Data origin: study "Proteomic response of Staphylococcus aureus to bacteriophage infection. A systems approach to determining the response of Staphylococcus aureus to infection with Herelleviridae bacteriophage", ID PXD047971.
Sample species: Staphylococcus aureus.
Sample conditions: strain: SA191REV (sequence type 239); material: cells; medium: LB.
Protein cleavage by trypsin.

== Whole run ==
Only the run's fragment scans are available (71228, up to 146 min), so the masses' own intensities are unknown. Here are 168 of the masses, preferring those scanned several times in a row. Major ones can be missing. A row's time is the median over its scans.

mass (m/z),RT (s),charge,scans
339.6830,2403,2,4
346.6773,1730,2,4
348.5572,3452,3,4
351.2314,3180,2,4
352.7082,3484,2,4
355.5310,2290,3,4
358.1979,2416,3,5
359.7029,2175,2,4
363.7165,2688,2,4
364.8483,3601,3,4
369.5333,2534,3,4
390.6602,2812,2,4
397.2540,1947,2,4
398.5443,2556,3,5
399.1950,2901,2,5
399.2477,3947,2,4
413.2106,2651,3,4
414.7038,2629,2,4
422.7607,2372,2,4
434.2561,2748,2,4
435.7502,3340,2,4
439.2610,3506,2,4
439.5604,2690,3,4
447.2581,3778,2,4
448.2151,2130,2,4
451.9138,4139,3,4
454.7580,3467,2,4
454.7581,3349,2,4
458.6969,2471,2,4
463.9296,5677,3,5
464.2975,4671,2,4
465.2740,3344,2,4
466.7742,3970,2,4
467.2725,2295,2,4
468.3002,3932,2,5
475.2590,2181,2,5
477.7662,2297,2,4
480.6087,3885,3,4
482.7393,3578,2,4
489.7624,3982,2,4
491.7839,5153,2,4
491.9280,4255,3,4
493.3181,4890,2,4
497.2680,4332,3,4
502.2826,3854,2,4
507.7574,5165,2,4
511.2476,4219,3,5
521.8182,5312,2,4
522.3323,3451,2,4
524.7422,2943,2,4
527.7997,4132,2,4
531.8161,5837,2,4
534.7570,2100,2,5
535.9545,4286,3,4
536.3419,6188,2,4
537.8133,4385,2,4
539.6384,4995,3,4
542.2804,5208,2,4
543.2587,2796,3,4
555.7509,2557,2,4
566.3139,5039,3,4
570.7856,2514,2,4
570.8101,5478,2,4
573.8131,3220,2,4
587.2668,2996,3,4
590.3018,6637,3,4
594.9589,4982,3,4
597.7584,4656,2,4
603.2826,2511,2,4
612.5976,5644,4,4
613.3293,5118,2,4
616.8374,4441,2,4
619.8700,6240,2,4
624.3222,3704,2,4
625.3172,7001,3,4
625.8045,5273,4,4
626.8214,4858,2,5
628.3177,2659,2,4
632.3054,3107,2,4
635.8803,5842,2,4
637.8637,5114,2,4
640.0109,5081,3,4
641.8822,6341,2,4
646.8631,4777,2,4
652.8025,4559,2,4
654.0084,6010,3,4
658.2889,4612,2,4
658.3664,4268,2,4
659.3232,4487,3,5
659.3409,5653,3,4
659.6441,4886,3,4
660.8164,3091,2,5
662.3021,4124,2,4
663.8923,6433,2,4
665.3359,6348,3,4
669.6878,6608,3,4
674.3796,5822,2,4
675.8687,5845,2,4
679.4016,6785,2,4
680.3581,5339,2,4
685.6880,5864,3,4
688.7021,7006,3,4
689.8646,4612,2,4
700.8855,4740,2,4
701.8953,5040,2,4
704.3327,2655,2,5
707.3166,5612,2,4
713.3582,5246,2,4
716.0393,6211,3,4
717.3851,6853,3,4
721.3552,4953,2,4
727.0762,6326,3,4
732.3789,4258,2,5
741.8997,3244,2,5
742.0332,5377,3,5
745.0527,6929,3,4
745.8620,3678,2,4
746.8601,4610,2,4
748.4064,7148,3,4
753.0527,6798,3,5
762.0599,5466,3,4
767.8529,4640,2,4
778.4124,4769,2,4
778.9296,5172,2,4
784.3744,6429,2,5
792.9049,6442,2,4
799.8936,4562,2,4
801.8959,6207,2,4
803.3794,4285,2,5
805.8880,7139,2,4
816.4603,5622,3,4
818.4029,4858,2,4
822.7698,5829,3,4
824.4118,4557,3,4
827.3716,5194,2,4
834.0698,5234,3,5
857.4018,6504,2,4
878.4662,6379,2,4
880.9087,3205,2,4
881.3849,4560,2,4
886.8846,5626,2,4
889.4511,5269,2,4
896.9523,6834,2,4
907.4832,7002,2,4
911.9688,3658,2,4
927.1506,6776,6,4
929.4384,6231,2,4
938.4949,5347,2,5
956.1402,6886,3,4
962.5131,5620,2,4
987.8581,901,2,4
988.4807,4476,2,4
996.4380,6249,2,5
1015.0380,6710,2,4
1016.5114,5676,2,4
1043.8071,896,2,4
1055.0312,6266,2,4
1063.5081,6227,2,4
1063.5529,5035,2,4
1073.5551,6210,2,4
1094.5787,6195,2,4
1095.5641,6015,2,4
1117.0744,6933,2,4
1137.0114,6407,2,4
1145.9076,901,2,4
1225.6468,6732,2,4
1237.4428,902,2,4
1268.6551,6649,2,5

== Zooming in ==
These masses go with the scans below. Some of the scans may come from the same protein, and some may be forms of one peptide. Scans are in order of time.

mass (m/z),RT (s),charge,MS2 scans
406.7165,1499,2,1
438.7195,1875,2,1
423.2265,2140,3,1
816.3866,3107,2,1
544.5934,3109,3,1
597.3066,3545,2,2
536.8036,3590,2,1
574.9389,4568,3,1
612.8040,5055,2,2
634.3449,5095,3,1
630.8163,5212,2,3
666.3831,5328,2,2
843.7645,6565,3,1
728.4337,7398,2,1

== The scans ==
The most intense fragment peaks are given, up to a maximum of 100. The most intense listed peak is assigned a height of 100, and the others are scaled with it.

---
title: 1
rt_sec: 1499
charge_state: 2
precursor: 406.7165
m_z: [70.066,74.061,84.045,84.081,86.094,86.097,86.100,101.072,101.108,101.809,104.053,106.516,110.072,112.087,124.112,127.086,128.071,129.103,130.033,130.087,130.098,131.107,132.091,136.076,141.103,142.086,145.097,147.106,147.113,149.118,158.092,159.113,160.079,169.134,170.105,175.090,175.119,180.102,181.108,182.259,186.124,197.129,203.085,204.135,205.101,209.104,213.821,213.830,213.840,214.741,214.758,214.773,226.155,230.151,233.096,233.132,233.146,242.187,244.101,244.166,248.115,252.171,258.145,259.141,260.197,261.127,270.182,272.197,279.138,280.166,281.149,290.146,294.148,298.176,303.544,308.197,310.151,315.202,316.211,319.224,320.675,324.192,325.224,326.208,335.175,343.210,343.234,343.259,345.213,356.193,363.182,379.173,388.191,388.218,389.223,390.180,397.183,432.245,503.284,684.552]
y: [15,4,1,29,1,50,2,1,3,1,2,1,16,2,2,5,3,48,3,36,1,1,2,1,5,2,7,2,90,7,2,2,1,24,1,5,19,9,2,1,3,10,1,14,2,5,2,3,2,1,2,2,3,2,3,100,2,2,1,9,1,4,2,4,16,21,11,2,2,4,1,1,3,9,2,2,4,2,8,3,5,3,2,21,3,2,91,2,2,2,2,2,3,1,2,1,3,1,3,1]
Marked peaks: y1 +K 147.11, y2 +P 244.17, y3 +T 345.21, y4 +S 432.25, y5 +A 503.28, y6²⁺ +H 320.68, y7²⁺ +A 356.19, b3 +TAH 310.15, y1-H2O 129.10, y1-NH3 130.09, y2-H2O 226.16, b4-H2O 363.18, a1 74.06, a2 145.10, HAST internal 397.18, Imm-P 70.07, Imm-K-NH3 84.08, Imm-K 101.11, Imm-H 110.07
Suggested sequence: TAHASTPK, probability 95%

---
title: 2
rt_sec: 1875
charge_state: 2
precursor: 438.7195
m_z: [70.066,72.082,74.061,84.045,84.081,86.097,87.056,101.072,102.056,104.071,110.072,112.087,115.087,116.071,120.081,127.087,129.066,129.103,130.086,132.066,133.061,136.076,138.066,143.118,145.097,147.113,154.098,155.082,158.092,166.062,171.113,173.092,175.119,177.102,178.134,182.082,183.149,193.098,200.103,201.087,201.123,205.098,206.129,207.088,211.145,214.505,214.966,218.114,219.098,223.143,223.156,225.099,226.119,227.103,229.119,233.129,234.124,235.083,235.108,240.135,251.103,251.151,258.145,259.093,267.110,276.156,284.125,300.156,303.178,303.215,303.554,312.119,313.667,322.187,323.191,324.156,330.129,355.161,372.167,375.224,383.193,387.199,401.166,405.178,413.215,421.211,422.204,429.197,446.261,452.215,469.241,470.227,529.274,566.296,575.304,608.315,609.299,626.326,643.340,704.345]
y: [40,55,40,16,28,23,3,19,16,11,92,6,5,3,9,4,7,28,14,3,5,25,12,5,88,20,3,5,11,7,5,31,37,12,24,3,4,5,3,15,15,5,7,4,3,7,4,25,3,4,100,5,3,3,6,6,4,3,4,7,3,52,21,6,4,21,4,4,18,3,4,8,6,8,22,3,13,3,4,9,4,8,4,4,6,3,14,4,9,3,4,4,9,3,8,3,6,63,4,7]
Marked peaks: y1 +K 147.11, y2 +E 276.16, y3 +V 375.22, y4 +A 446.26, y5 +E 575.30, y6 +E 704.35, b2 +TA 173.09, y1-H2O 129.10, y1-NH3 130.09, y2-H2O 258.15, b2-H2O 155.08, b3-H2O 284.13, a1 74.06, a2 145.10, EAV internal 300.16, AEE-H2O internal 312.12, AEE internal 330.13, AEEA internal 401.17, EEAV internal 429.20, Imm-V 72.08, Imm-E-H2O 84.05, Imm-K-NH3 84.08, Imm-E 102.06
Suggested sequence: TAEEAVEK, probability 95%

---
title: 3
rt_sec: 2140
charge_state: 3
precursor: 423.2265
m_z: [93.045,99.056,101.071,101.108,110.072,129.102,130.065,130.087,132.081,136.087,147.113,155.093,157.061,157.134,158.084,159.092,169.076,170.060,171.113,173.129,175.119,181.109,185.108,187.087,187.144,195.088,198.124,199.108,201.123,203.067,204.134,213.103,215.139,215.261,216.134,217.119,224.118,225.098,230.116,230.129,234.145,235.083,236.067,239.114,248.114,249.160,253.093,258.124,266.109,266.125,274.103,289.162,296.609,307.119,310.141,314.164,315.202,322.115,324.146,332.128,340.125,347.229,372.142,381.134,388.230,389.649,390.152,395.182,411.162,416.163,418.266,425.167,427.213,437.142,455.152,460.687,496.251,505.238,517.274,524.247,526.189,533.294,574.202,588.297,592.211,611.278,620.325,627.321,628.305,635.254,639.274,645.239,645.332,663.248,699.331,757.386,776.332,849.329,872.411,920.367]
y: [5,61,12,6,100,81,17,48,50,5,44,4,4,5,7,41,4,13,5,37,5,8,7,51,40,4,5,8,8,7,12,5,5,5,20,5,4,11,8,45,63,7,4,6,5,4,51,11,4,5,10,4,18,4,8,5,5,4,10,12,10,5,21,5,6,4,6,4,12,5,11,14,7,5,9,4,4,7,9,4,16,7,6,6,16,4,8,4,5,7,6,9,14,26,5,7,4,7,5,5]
Marked peaks: y1 +K 147.11, y2 +G 204.13, y6 588.30, y8²⁺ +HQ 427.21, b2 +TL 215.14, y1-H2O 129.10, y1-NH3 130.09, y7-NH3 699.33, a2 187.14, Imm-Q 101.07, Imm-K 101.11, Imm-H 110.07
Suggested sequence: TLVTHQTGPEGK, probability 90%
Likely interfering peptide: AWHDHSDAISK/3 at m/z 422.87, with y2 234.15, b2 258.12, y3 347.23, b3 395.18, y4 418.27, y5 533.29, y6 620.33, y7 757.39, b7 849.33, y8 872.41, b8 920.37

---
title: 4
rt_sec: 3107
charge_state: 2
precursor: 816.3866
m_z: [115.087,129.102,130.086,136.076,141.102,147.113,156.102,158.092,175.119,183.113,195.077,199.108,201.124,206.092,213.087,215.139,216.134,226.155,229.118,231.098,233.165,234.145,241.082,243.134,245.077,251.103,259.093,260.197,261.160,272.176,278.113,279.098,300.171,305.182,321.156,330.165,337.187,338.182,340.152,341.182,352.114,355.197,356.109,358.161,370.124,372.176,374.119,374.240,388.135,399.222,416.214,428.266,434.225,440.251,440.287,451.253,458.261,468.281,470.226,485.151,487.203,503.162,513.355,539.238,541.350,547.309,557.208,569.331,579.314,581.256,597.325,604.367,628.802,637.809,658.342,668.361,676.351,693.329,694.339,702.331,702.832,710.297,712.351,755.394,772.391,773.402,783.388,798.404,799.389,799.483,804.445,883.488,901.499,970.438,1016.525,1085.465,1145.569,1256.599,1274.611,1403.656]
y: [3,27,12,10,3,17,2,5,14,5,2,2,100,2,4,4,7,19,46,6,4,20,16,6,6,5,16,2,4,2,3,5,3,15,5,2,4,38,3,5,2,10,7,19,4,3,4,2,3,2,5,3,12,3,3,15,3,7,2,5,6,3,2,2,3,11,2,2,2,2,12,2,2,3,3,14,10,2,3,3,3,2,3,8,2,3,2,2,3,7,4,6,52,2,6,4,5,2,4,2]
Marked peaks: y1 +K 147.11, y2 +S 234.15, y3 +A 305.18, y4 +E 434.23, y5 +I 547.31, y6 +E 676.35, y7 +K 804.45, y8 +P 901.50, y8²⁺ 451.25, y9 +D 1016.53, y10 +E 1145.57, y11 +E 1274.61, y11²⁺ 637.81, y12 +E 1403.66, y12²⁺ 702.33, b2 +DL 229.12, b3 +E 358.16, b4 +E 487.20, b9 1085.47, y1-H2O 129.10, y1-NH3 130.09, y2-H2O 216.13, y4-H2O 416.21, y6-H2O 658.34, y8-H2O 883.49, y11-H2O 1256.60, y11-H2O²⁺ 628.80, y12-H2O²⁺ 693.33, b3-H2O 340.15, a2 201.12, a3 330.17, DP internal 213.09, LE-CO internal 215.14, PK internal 226.16, EE-CO internal 231.10, EE-H2O internal 241.08, LE internal 243.13, ED internal 245.08, EE internal 259.09, PKE-H2O internal 337.19, DPK internal 341.18, PKE internal 355.20, EED-H2O internal 356.11, EEE-H2O internal 370.12, LEE internal 372.18, EED internal 374.12, EEE internal 388.14, PKEI internal 468.28, EDPK internal 470.23, EEED internal 503.16, PKEIE internal 597.33, PKEIEA internal 668.36, y12²⁺ M+1 702.83
Suggested sequence: DLEEEDPKEIEASK, probability 99%

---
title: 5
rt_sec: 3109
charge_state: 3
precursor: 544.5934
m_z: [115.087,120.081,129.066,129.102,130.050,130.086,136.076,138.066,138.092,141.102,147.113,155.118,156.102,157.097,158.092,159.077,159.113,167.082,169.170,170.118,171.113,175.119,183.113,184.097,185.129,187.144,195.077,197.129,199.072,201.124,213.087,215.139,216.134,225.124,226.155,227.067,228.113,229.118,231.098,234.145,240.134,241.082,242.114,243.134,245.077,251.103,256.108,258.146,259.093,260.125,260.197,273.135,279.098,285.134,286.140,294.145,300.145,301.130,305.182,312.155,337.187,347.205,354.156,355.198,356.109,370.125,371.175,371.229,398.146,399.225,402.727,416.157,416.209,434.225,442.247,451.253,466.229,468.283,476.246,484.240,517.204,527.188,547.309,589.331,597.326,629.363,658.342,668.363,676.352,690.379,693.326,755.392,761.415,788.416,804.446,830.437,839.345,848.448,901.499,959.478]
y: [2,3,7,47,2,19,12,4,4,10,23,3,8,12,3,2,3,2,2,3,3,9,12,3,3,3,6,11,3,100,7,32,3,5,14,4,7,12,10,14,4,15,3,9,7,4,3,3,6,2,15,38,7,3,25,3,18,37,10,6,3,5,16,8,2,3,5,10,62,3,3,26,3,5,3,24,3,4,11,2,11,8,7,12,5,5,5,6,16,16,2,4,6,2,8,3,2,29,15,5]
The same neutral mass as scan 4, at another charge and at about the same time. Recurring here: scan 4's y2, y3, y4, y5, y6, y7, y8 and y8²⁺.
Marked peaks: y1 +K 147.11, y2 +S 234.15, y3 +A 305.18, y4 +E 434.23, y5 +I 547.31, y6 +E 676.35, y7 +K 804.45, y7²⁺ 402.73, y8 +P 901.50, y8²⁺ 451.25, b2 +DL 229.12, y1-H2O 129.10, y1-NH3 130.09, y2-H2O 216.13, y6-H2O 658.34, y8-H2O²⁺ 442.25, y12-H2O²⁺ 693.33, a2 201.12, PKE-H2O internal 337.19, PKE internal 355.20, KEI internal 371.23, PKEI internal 468.28, PKEIE internal 597.33, PKEIEA internal 668.36
Suggested sequence: DLEEEDPKEIEASK, probability 99%

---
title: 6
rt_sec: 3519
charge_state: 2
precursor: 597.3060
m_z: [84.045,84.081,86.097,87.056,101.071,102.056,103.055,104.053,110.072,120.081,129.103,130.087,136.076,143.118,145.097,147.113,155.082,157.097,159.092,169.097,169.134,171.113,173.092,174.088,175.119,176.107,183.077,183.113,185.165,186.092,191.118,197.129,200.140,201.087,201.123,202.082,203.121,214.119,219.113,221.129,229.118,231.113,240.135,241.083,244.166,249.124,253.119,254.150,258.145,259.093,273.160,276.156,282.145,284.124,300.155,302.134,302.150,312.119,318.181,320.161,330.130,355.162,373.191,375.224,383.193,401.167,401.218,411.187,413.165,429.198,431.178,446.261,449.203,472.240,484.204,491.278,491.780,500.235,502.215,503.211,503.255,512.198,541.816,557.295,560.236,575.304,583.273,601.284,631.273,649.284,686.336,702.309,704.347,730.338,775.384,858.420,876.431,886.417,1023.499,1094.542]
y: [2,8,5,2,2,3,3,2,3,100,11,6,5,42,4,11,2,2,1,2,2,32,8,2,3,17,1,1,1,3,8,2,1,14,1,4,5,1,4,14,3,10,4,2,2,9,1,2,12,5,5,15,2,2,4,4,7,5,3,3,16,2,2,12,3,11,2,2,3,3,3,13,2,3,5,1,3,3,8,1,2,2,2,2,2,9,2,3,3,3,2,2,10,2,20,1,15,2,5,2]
Relative to scan 2, the neutral mass is about 317.17 Da heavier. Recurring here: scan 2's y1, y2, y3, y4, y5 and y6.
Marked peaks: y1 +K 147.11, y2 +E 276.16, y3 +V 375.22, y4 +A 446.26, y5 +E 575.30, y6 +E 704.35, y7 +A 775.38, y8 +T 876.43, y9 +F 1023.50, y10 +A 1094.54, b2 +VA 171.11, b3 +F 318.18, y1-H2O 129.10, y1-NH3 130.09, y2-H2O 258.15, y5-H2O 557.30, y6-H2O 686.34, y8-H2O 858.42, b4-H2O 401.22, b7-H2O 730.34, a2 143.12, TA-CO internal 145.10, TA-H2O internal 155.08, TA internal 173.09, AE-H2O internal 183.08, AF-CO internal 191.12, AE internal 201.09, VE-CO internal 201.12, AF internal 219.11, FT-CO internal 221.13, VE internal 229.12, FT-H2O internal 231.11, EE-H2O internal 241.08, FT internal 249.12, EE internal 259.09, EAV-H2O internal 282.15, TAE-H2O internal 284.12, EAV internal 300.16, TAE internal 302.13, AFT-H2O internal 302.15, AEE-H2O internal 312.12, AFT internal 320.16, AEE internal 330.13, AEEA internal 401.17, EEAV internal 429.20, TAEE internal 431.18, FTAE internal 449.20, Imm-E-H2O 84.05, Imm-K-NH3 84.08, Imm-E 102.06, Imm-F 120.08
Suggested sequence: VAFTAEEAVEK, probability 99%

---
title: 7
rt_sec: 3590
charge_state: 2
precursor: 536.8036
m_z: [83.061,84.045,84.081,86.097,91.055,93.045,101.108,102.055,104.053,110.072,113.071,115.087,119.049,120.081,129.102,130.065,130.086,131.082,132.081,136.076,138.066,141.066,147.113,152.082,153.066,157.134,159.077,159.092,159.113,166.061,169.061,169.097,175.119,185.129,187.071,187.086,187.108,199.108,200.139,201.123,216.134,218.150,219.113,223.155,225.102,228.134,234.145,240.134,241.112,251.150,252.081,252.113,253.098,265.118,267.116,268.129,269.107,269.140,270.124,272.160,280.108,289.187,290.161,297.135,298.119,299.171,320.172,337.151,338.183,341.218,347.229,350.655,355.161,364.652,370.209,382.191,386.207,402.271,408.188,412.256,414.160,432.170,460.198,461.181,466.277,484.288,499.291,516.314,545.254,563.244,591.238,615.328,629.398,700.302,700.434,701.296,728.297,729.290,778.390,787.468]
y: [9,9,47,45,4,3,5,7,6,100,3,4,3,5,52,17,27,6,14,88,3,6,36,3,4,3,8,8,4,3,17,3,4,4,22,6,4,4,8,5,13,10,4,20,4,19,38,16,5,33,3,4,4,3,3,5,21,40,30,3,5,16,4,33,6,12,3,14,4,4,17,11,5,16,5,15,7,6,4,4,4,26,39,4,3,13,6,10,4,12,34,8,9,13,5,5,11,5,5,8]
Marked peaks: y1 +K 147.11, y2 +A 218.15, y3 +A 289.19, y4 +I 402.27, y5 +N 516.31, y6 +I 629.40, y7 +A 700.43, y8 +S 787.47, b2 +EG 187.07, y1-H2O 129.10, y1-NH3 130.09, y2-H2O 200.14, y2-NH3 201.12, y3-NH3 272.16, y5-NH3 499.29, b2-H2O 169.06, b3-H2O 268.13, b4-H2O 355.16, a1 102.06, a2 159.08, Imm-E-H2O 84.05, Imm-K-NH3 84.08, Imm-L/I 86.10, Imm-K 101.11
Suggested sequence: EGVSAINIAAK, probability 99%

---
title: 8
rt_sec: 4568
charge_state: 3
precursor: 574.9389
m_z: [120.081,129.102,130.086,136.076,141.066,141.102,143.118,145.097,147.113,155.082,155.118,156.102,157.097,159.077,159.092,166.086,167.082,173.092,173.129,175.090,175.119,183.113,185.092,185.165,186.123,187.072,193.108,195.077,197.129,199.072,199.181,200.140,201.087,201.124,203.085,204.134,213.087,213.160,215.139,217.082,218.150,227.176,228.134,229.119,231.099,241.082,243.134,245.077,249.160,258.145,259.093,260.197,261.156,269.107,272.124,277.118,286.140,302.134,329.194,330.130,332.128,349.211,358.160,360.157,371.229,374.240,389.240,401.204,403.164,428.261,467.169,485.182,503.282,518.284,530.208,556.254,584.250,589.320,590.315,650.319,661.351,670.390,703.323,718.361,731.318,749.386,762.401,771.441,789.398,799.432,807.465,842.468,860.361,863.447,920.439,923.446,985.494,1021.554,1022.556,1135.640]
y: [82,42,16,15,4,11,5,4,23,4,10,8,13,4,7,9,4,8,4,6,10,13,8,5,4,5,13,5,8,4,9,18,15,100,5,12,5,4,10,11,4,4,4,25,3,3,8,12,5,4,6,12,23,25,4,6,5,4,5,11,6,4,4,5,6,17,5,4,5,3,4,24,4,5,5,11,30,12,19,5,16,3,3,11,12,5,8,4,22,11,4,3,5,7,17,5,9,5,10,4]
Marked peaks: y1 +K 147.11, y2 +G 204.13, y3 +G 261.16, y4 +L 374.24, y5 +E 503.28, y6 +S 590.32, y7 +A 661.35, y8 +T 762.40, y9 +T 863.45, b2 +HM 269.11, b4 +TD 485.18, b5 +V 584.25, b6 +F 731.32, b7 +E 860.36, y1-H2O 129.10, y1-NH3 130.09, y2-H2O 186.12, b4-H2O 467.17, a5 556.25, a6 703.32, LGG internal 228.13, ASEL internal 401.20, Imm-F 120.08
Suggested sequence: HMTDVFETTASELGGK, probability 99%
Likely interfering peptide: DIMAEAEELK/2 at m/z 574.78, with b2 229.12, y2 260.20, b3 360.16, y3 389.24, y4 518.28, y5 589.32, y6 718.36, y7 789.40, y8 920.44

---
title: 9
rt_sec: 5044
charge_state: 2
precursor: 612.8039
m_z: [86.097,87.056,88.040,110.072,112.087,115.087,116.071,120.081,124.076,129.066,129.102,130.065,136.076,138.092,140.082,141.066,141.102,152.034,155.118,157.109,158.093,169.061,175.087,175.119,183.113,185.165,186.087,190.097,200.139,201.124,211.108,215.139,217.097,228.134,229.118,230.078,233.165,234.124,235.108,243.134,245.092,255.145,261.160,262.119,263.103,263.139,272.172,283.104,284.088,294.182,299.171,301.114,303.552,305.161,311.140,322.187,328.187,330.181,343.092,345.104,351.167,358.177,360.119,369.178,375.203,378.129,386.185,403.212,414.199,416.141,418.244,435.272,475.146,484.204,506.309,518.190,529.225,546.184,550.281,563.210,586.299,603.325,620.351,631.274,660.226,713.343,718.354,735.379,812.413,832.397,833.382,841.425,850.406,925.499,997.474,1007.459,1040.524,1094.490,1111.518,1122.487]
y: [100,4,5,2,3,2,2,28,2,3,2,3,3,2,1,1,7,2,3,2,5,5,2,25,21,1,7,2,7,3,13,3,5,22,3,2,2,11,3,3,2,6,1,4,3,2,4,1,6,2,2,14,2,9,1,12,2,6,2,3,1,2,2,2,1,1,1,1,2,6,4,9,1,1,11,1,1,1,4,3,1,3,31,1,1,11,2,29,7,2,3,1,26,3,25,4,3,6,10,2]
Marked peaks: y1 +R 175.12, y2 +F 322.19, y3 +L 435.27, y4 +A 506.31, y5 +N 620.35, y6 +D 735.38, y7 +D 850.41, y8 +F 997.47, y9 +N 1111.52, b2 +IN 228.13, b3 +F 375.20, y1-H2O 157.11, y1-NH3 158.09, y2-NH3 305.16, y3-NH3 418.24, y5-NH3 603.33, y6-NH3 718.35, y7-H2O 832.40, y7-NH3 833.38, y9-NH3 1094.49, b2-NH3 211.11, b3-NH3 358.18, a2 200.14, NA internal 186.09, DN internal 230.08, LF-CO internal 233.17, NF-CO internal 234.12, FD-CO internal 235.11, LF internal 261.16, NF internal 262.12, FD internal 263.10, NAL internal 299.17, DNA internal 301.11, DDN internal 345.10, FDD internal 378.13, DNAL internal 414.20, DDNA internal 416.14, Imm-L/I 86.10, Imm-N 87.06, Imm-D 88.04, Imm-R-NH3 112.09, Imm-F 120.08
Suggested sequence: INFDDNALFR, probability 99%

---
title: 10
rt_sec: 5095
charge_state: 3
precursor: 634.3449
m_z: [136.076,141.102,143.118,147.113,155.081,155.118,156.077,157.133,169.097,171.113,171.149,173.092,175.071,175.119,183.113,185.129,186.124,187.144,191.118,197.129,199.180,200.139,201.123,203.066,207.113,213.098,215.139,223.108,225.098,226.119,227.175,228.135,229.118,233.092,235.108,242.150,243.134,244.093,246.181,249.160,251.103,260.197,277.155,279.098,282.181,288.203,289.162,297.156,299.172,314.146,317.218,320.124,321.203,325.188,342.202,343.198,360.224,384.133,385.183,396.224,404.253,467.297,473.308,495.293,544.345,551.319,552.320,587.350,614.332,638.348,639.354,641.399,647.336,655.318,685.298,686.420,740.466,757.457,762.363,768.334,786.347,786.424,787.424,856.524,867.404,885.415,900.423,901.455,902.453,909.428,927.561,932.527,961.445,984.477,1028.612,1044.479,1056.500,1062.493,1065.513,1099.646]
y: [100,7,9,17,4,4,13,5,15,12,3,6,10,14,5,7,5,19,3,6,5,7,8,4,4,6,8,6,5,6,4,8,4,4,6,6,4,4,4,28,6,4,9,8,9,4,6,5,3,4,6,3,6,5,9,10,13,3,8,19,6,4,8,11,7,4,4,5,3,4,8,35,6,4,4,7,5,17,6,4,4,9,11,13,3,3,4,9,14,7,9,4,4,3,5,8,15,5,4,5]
Marked peaks: y1 +K 147.11, y2 +V 246.18, y3 +N 360.22, y4 +I 473.31, y5 +A 544.35, y6 +P 641.40, y6²⁺ 321.20, y7 +V 740.47, b2 +LY 277.16, b8 961.45, b9 +T 1062.49, y3-NH3 343.20, b9-H2O 1044.48, a2 249.16, PAI internal 282.18, AIN internal 299.17, HMD internal 384.13, PAIN internal 396.22, PAINV internal 495.29, Imm-Y 136.08
Suggested sequence: LYLTSHMDTVVPAINVK, probability 99%
Likely interfering peptide: DSYDFSFSGLK/2 at m/z 633.29, with b2 203.07, y2 260.20, y3 317.22, y4 404.25, y5 551.32, y6 638.35

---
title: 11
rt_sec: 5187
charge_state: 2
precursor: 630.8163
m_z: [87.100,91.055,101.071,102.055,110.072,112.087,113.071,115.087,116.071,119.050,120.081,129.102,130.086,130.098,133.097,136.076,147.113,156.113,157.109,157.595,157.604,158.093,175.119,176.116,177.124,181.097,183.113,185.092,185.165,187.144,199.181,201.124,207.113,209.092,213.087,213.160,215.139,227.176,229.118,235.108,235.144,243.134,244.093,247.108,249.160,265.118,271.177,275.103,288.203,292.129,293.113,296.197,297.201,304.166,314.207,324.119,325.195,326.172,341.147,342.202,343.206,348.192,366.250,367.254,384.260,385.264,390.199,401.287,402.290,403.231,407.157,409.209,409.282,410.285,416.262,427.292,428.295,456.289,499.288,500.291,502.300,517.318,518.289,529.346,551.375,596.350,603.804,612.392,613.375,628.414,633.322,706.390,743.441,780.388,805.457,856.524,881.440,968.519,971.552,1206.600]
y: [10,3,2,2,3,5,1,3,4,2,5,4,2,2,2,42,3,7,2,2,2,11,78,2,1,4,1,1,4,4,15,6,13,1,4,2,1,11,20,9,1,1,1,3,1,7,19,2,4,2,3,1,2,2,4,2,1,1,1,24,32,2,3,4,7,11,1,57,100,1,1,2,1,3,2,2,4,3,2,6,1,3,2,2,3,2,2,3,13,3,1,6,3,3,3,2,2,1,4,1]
Marked peaks: y1 +R 175.12, y3 +ID 403.23, y4 +V 502.30, y6 +GF 706.39, y7 +V 805.46, y8 +Y 968.52, b2 +EY 293.11, y1-H2O 157.11, y1-NH3 158.09, b2-H2O 275.10, a1 102.06, a2 265.12, VGF internal 304.17, Imm-R-NH3 112.09, Imm-F 120.08, Imm-Y 136.08
Suggested sequence: EYYVGFVIDR, probability 98%

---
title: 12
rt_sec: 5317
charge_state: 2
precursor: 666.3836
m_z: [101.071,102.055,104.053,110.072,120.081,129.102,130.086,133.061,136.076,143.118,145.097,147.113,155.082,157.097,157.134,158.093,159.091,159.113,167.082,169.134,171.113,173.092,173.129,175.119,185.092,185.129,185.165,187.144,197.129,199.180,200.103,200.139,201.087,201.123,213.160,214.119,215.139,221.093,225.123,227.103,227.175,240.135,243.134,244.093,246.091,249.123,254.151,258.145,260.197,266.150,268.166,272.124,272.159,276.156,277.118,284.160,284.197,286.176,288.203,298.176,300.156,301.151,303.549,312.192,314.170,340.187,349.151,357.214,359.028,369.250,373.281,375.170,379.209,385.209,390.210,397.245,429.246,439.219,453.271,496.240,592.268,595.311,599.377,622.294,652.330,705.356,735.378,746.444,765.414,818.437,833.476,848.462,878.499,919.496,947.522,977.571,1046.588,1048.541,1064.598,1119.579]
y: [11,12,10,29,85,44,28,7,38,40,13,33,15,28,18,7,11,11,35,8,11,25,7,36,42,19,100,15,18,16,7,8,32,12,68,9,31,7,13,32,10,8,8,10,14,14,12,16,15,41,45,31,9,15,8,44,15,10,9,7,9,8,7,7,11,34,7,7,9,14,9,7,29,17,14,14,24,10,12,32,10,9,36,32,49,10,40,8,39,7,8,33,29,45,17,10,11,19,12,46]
Marked peaks: y1 +K 147.11, y2 +E 276.16, y3 +Y 439.22, y4 +G 496.24, y5 +V 595.31, y6 +G 652.33, y7 +L 765.41, y8 +I 878.50, y9 +V 977.57, y10 +S 1064.60, b2 +GI 171.11, b3 +P 268.17, y1-H2O 129.10, y1-NH3 130.09, y2-H2O 258.15, y10-H2O 1046.59, a2 143.12, GVG internal 214.12, PSV-H2O internal 266.15, PSV internal 284.16, ILG internal 284.20, IPS internal 298.18, IPSV internal 397.25, Imm-E 102.06, Imm-Y 136.08
Suggested sequence: GIPSVILGVGYEK, probability 99%

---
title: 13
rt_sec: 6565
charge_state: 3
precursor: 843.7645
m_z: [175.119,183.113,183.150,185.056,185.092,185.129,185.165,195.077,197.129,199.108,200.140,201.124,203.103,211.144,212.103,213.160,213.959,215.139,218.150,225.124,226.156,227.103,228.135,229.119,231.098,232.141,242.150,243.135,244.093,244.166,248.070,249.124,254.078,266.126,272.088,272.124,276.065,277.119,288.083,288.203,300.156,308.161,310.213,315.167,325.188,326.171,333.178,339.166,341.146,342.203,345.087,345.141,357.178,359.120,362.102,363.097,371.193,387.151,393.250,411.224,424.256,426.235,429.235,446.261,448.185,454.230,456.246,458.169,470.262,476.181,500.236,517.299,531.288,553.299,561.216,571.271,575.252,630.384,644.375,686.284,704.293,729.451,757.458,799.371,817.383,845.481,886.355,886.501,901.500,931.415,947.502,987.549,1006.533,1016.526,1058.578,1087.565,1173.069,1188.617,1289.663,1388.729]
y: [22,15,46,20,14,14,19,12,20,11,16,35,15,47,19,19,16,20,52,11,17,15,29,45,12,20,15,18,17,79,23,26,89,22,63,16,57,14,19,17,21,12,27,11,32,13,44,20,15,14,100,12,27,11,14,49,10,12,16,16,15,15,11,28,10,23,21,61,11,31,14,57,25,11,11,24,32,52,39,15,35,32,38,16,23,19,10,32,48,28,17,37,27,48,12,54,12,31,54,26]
Marked peaks: y2 +AK 218.15, y3 +D 333.18, y4 +L 446.26, y5 +A 517.30, y6 +L 630.38, y7 +V 729.45, y9 +GD 901.50, y10 +D 1016.53, y11 +A 1087.57, y12 +T 1188.62, y13 +T 1289.66, y14 +V 1388.73, b2 +DC(+57.02) 276.07, b3 +S 363.10, b4 +I 476.18, b5 +V 575.25, b6 +E 704.29, b7 +I 817.38, b8 +N 931.42, y2-H2O 200.14, y2-NH3 201.12, y3-H2O 315.17, y4-NH3 429.24, b3-H2O 345.09, b4-H2O 458.17, b6-H2O 686.28, b7-H2O 799.37, a2 248.07, a4 448.19, ADG internal 244.09, GDV internal 272.12, DGD internal 288.08, ALD internal 300.16, PLV internal 310.21, INP internal 325.19, EIN-H2O internal 339.17, IVE internal 342.20, TADG internal 345.14, EIN internal 357.18, ADGD internal 359.12, ALDA internal 371.19, DGDV internal 387.15, NPLV internal 424.26, EINP internal 454.23, VEIN internal 456.25
Suggested sequence: DC(+57.02)SIVEINPLVTTADGDVLALDAK, probability 99%

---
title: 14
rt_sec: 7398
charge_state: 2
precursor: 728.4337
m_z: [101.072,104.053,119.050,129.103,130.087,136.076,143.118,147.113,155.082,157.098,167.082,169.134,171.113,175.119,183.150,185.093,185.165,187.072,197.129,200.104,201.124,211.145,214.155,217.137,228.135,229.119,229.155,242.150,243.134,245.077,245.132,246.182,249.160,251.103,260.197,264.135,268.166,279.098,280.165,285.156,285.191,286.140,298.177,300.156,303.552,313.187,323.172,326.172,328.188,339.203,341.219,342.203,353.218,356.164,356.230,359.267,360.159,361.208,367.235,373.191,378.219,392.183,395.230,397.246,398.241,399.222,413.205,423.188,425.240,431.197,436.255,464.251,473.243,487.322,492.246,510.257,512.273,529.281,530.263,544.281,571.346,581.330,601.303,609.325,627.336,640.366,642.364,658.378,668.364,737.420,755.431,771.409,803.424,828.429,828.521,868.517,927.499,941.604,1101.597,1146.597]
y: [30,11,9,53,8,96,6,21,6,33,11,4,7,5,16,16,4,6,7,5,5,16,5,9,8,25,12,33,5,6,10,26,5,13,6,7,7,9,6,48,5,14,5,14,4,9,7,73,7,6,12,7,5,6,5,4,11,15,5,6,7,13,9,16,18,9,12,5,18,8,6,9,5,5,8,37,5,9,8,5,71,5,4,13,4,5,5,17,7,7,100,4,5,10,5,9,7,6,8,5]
Marked peaks: y1 +K 147.11, y2 +I 260.20, y3 +V 359.27, y4 +Q 487.32, y7 +EVL 828.52, y8 +L 941.60, b3 +AGL 242.15, b4 +A 313.19, y1-H2O 129.10, y1-NH3 130.09, a2 101.07, a3 214.16, a4 285.19, Imm-M 104.05
Suggested sequence: AGLAAMLEVLQVIK, probability 90%

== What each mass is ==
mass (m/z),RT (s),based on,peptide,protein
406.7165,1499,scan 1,TAHASTPK,M20/M25/M40 family metallo-hydrolase (A0A641ABF2)
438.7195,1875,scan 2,TAEEAVEK,sucC
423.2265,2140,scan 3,TLVTHQTGPEGK,sucC
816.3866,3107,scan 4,DLEEEDPKEIEASK,sucC
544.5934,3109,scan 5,DLEEEDPKEIEASK,sucC
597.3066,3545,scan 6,VAFTAEEAVEK,sucC
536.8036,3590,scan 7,EGVSAINIAAK,M20/M25/M40 family metallo-hydrolase (A0A641ABF2)
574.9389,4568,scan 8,HMTDVFETTASELGGK,M20/M25/M40 family metallo-hydrolase (A0A641ABF2)
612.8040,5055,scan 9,INFDDNALFR,sucC
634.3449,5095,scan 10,LYLTSHMDTVVPAINVK,M20/M25/M40 family metallo-hydrolase (A0A641ABF2)
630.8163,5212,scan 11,EYYVGFVIDR,sucC
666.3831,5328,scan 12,GIPSVILGVGYEK,M20/M25/M40 family metallo-hydrolase (A0A641ABF2)
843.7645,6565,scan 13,DC(+57.02)SIVEINPLVTTADGDVLALDAK,sucC
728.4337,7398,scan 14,AGLAAMLEVLQVIK,M20/M25/M40 family metallo-hydrolase (A0A641ABF2)

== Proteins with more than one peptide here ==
- Scans 1, 7, 8, 10, 12 and 14: 6 peptides of M20/M25/M40 family metallo-hydrolase (D7S40_03605, A0A641ABF2). These scans cover residues 74-90, 113-126, 193-211, 265-280 and 333-345 of its 377 residues.
- Scans 2, 3, 4, 5, 6, 9, 11 and 13: 7 peptides of Succinate--CoA ligase [ADP-forming] subunit beta (sucC, P66871). These scans cover residues 24-34, 80-91, 107-116, 192-225 and 234-247 of its 388 residues.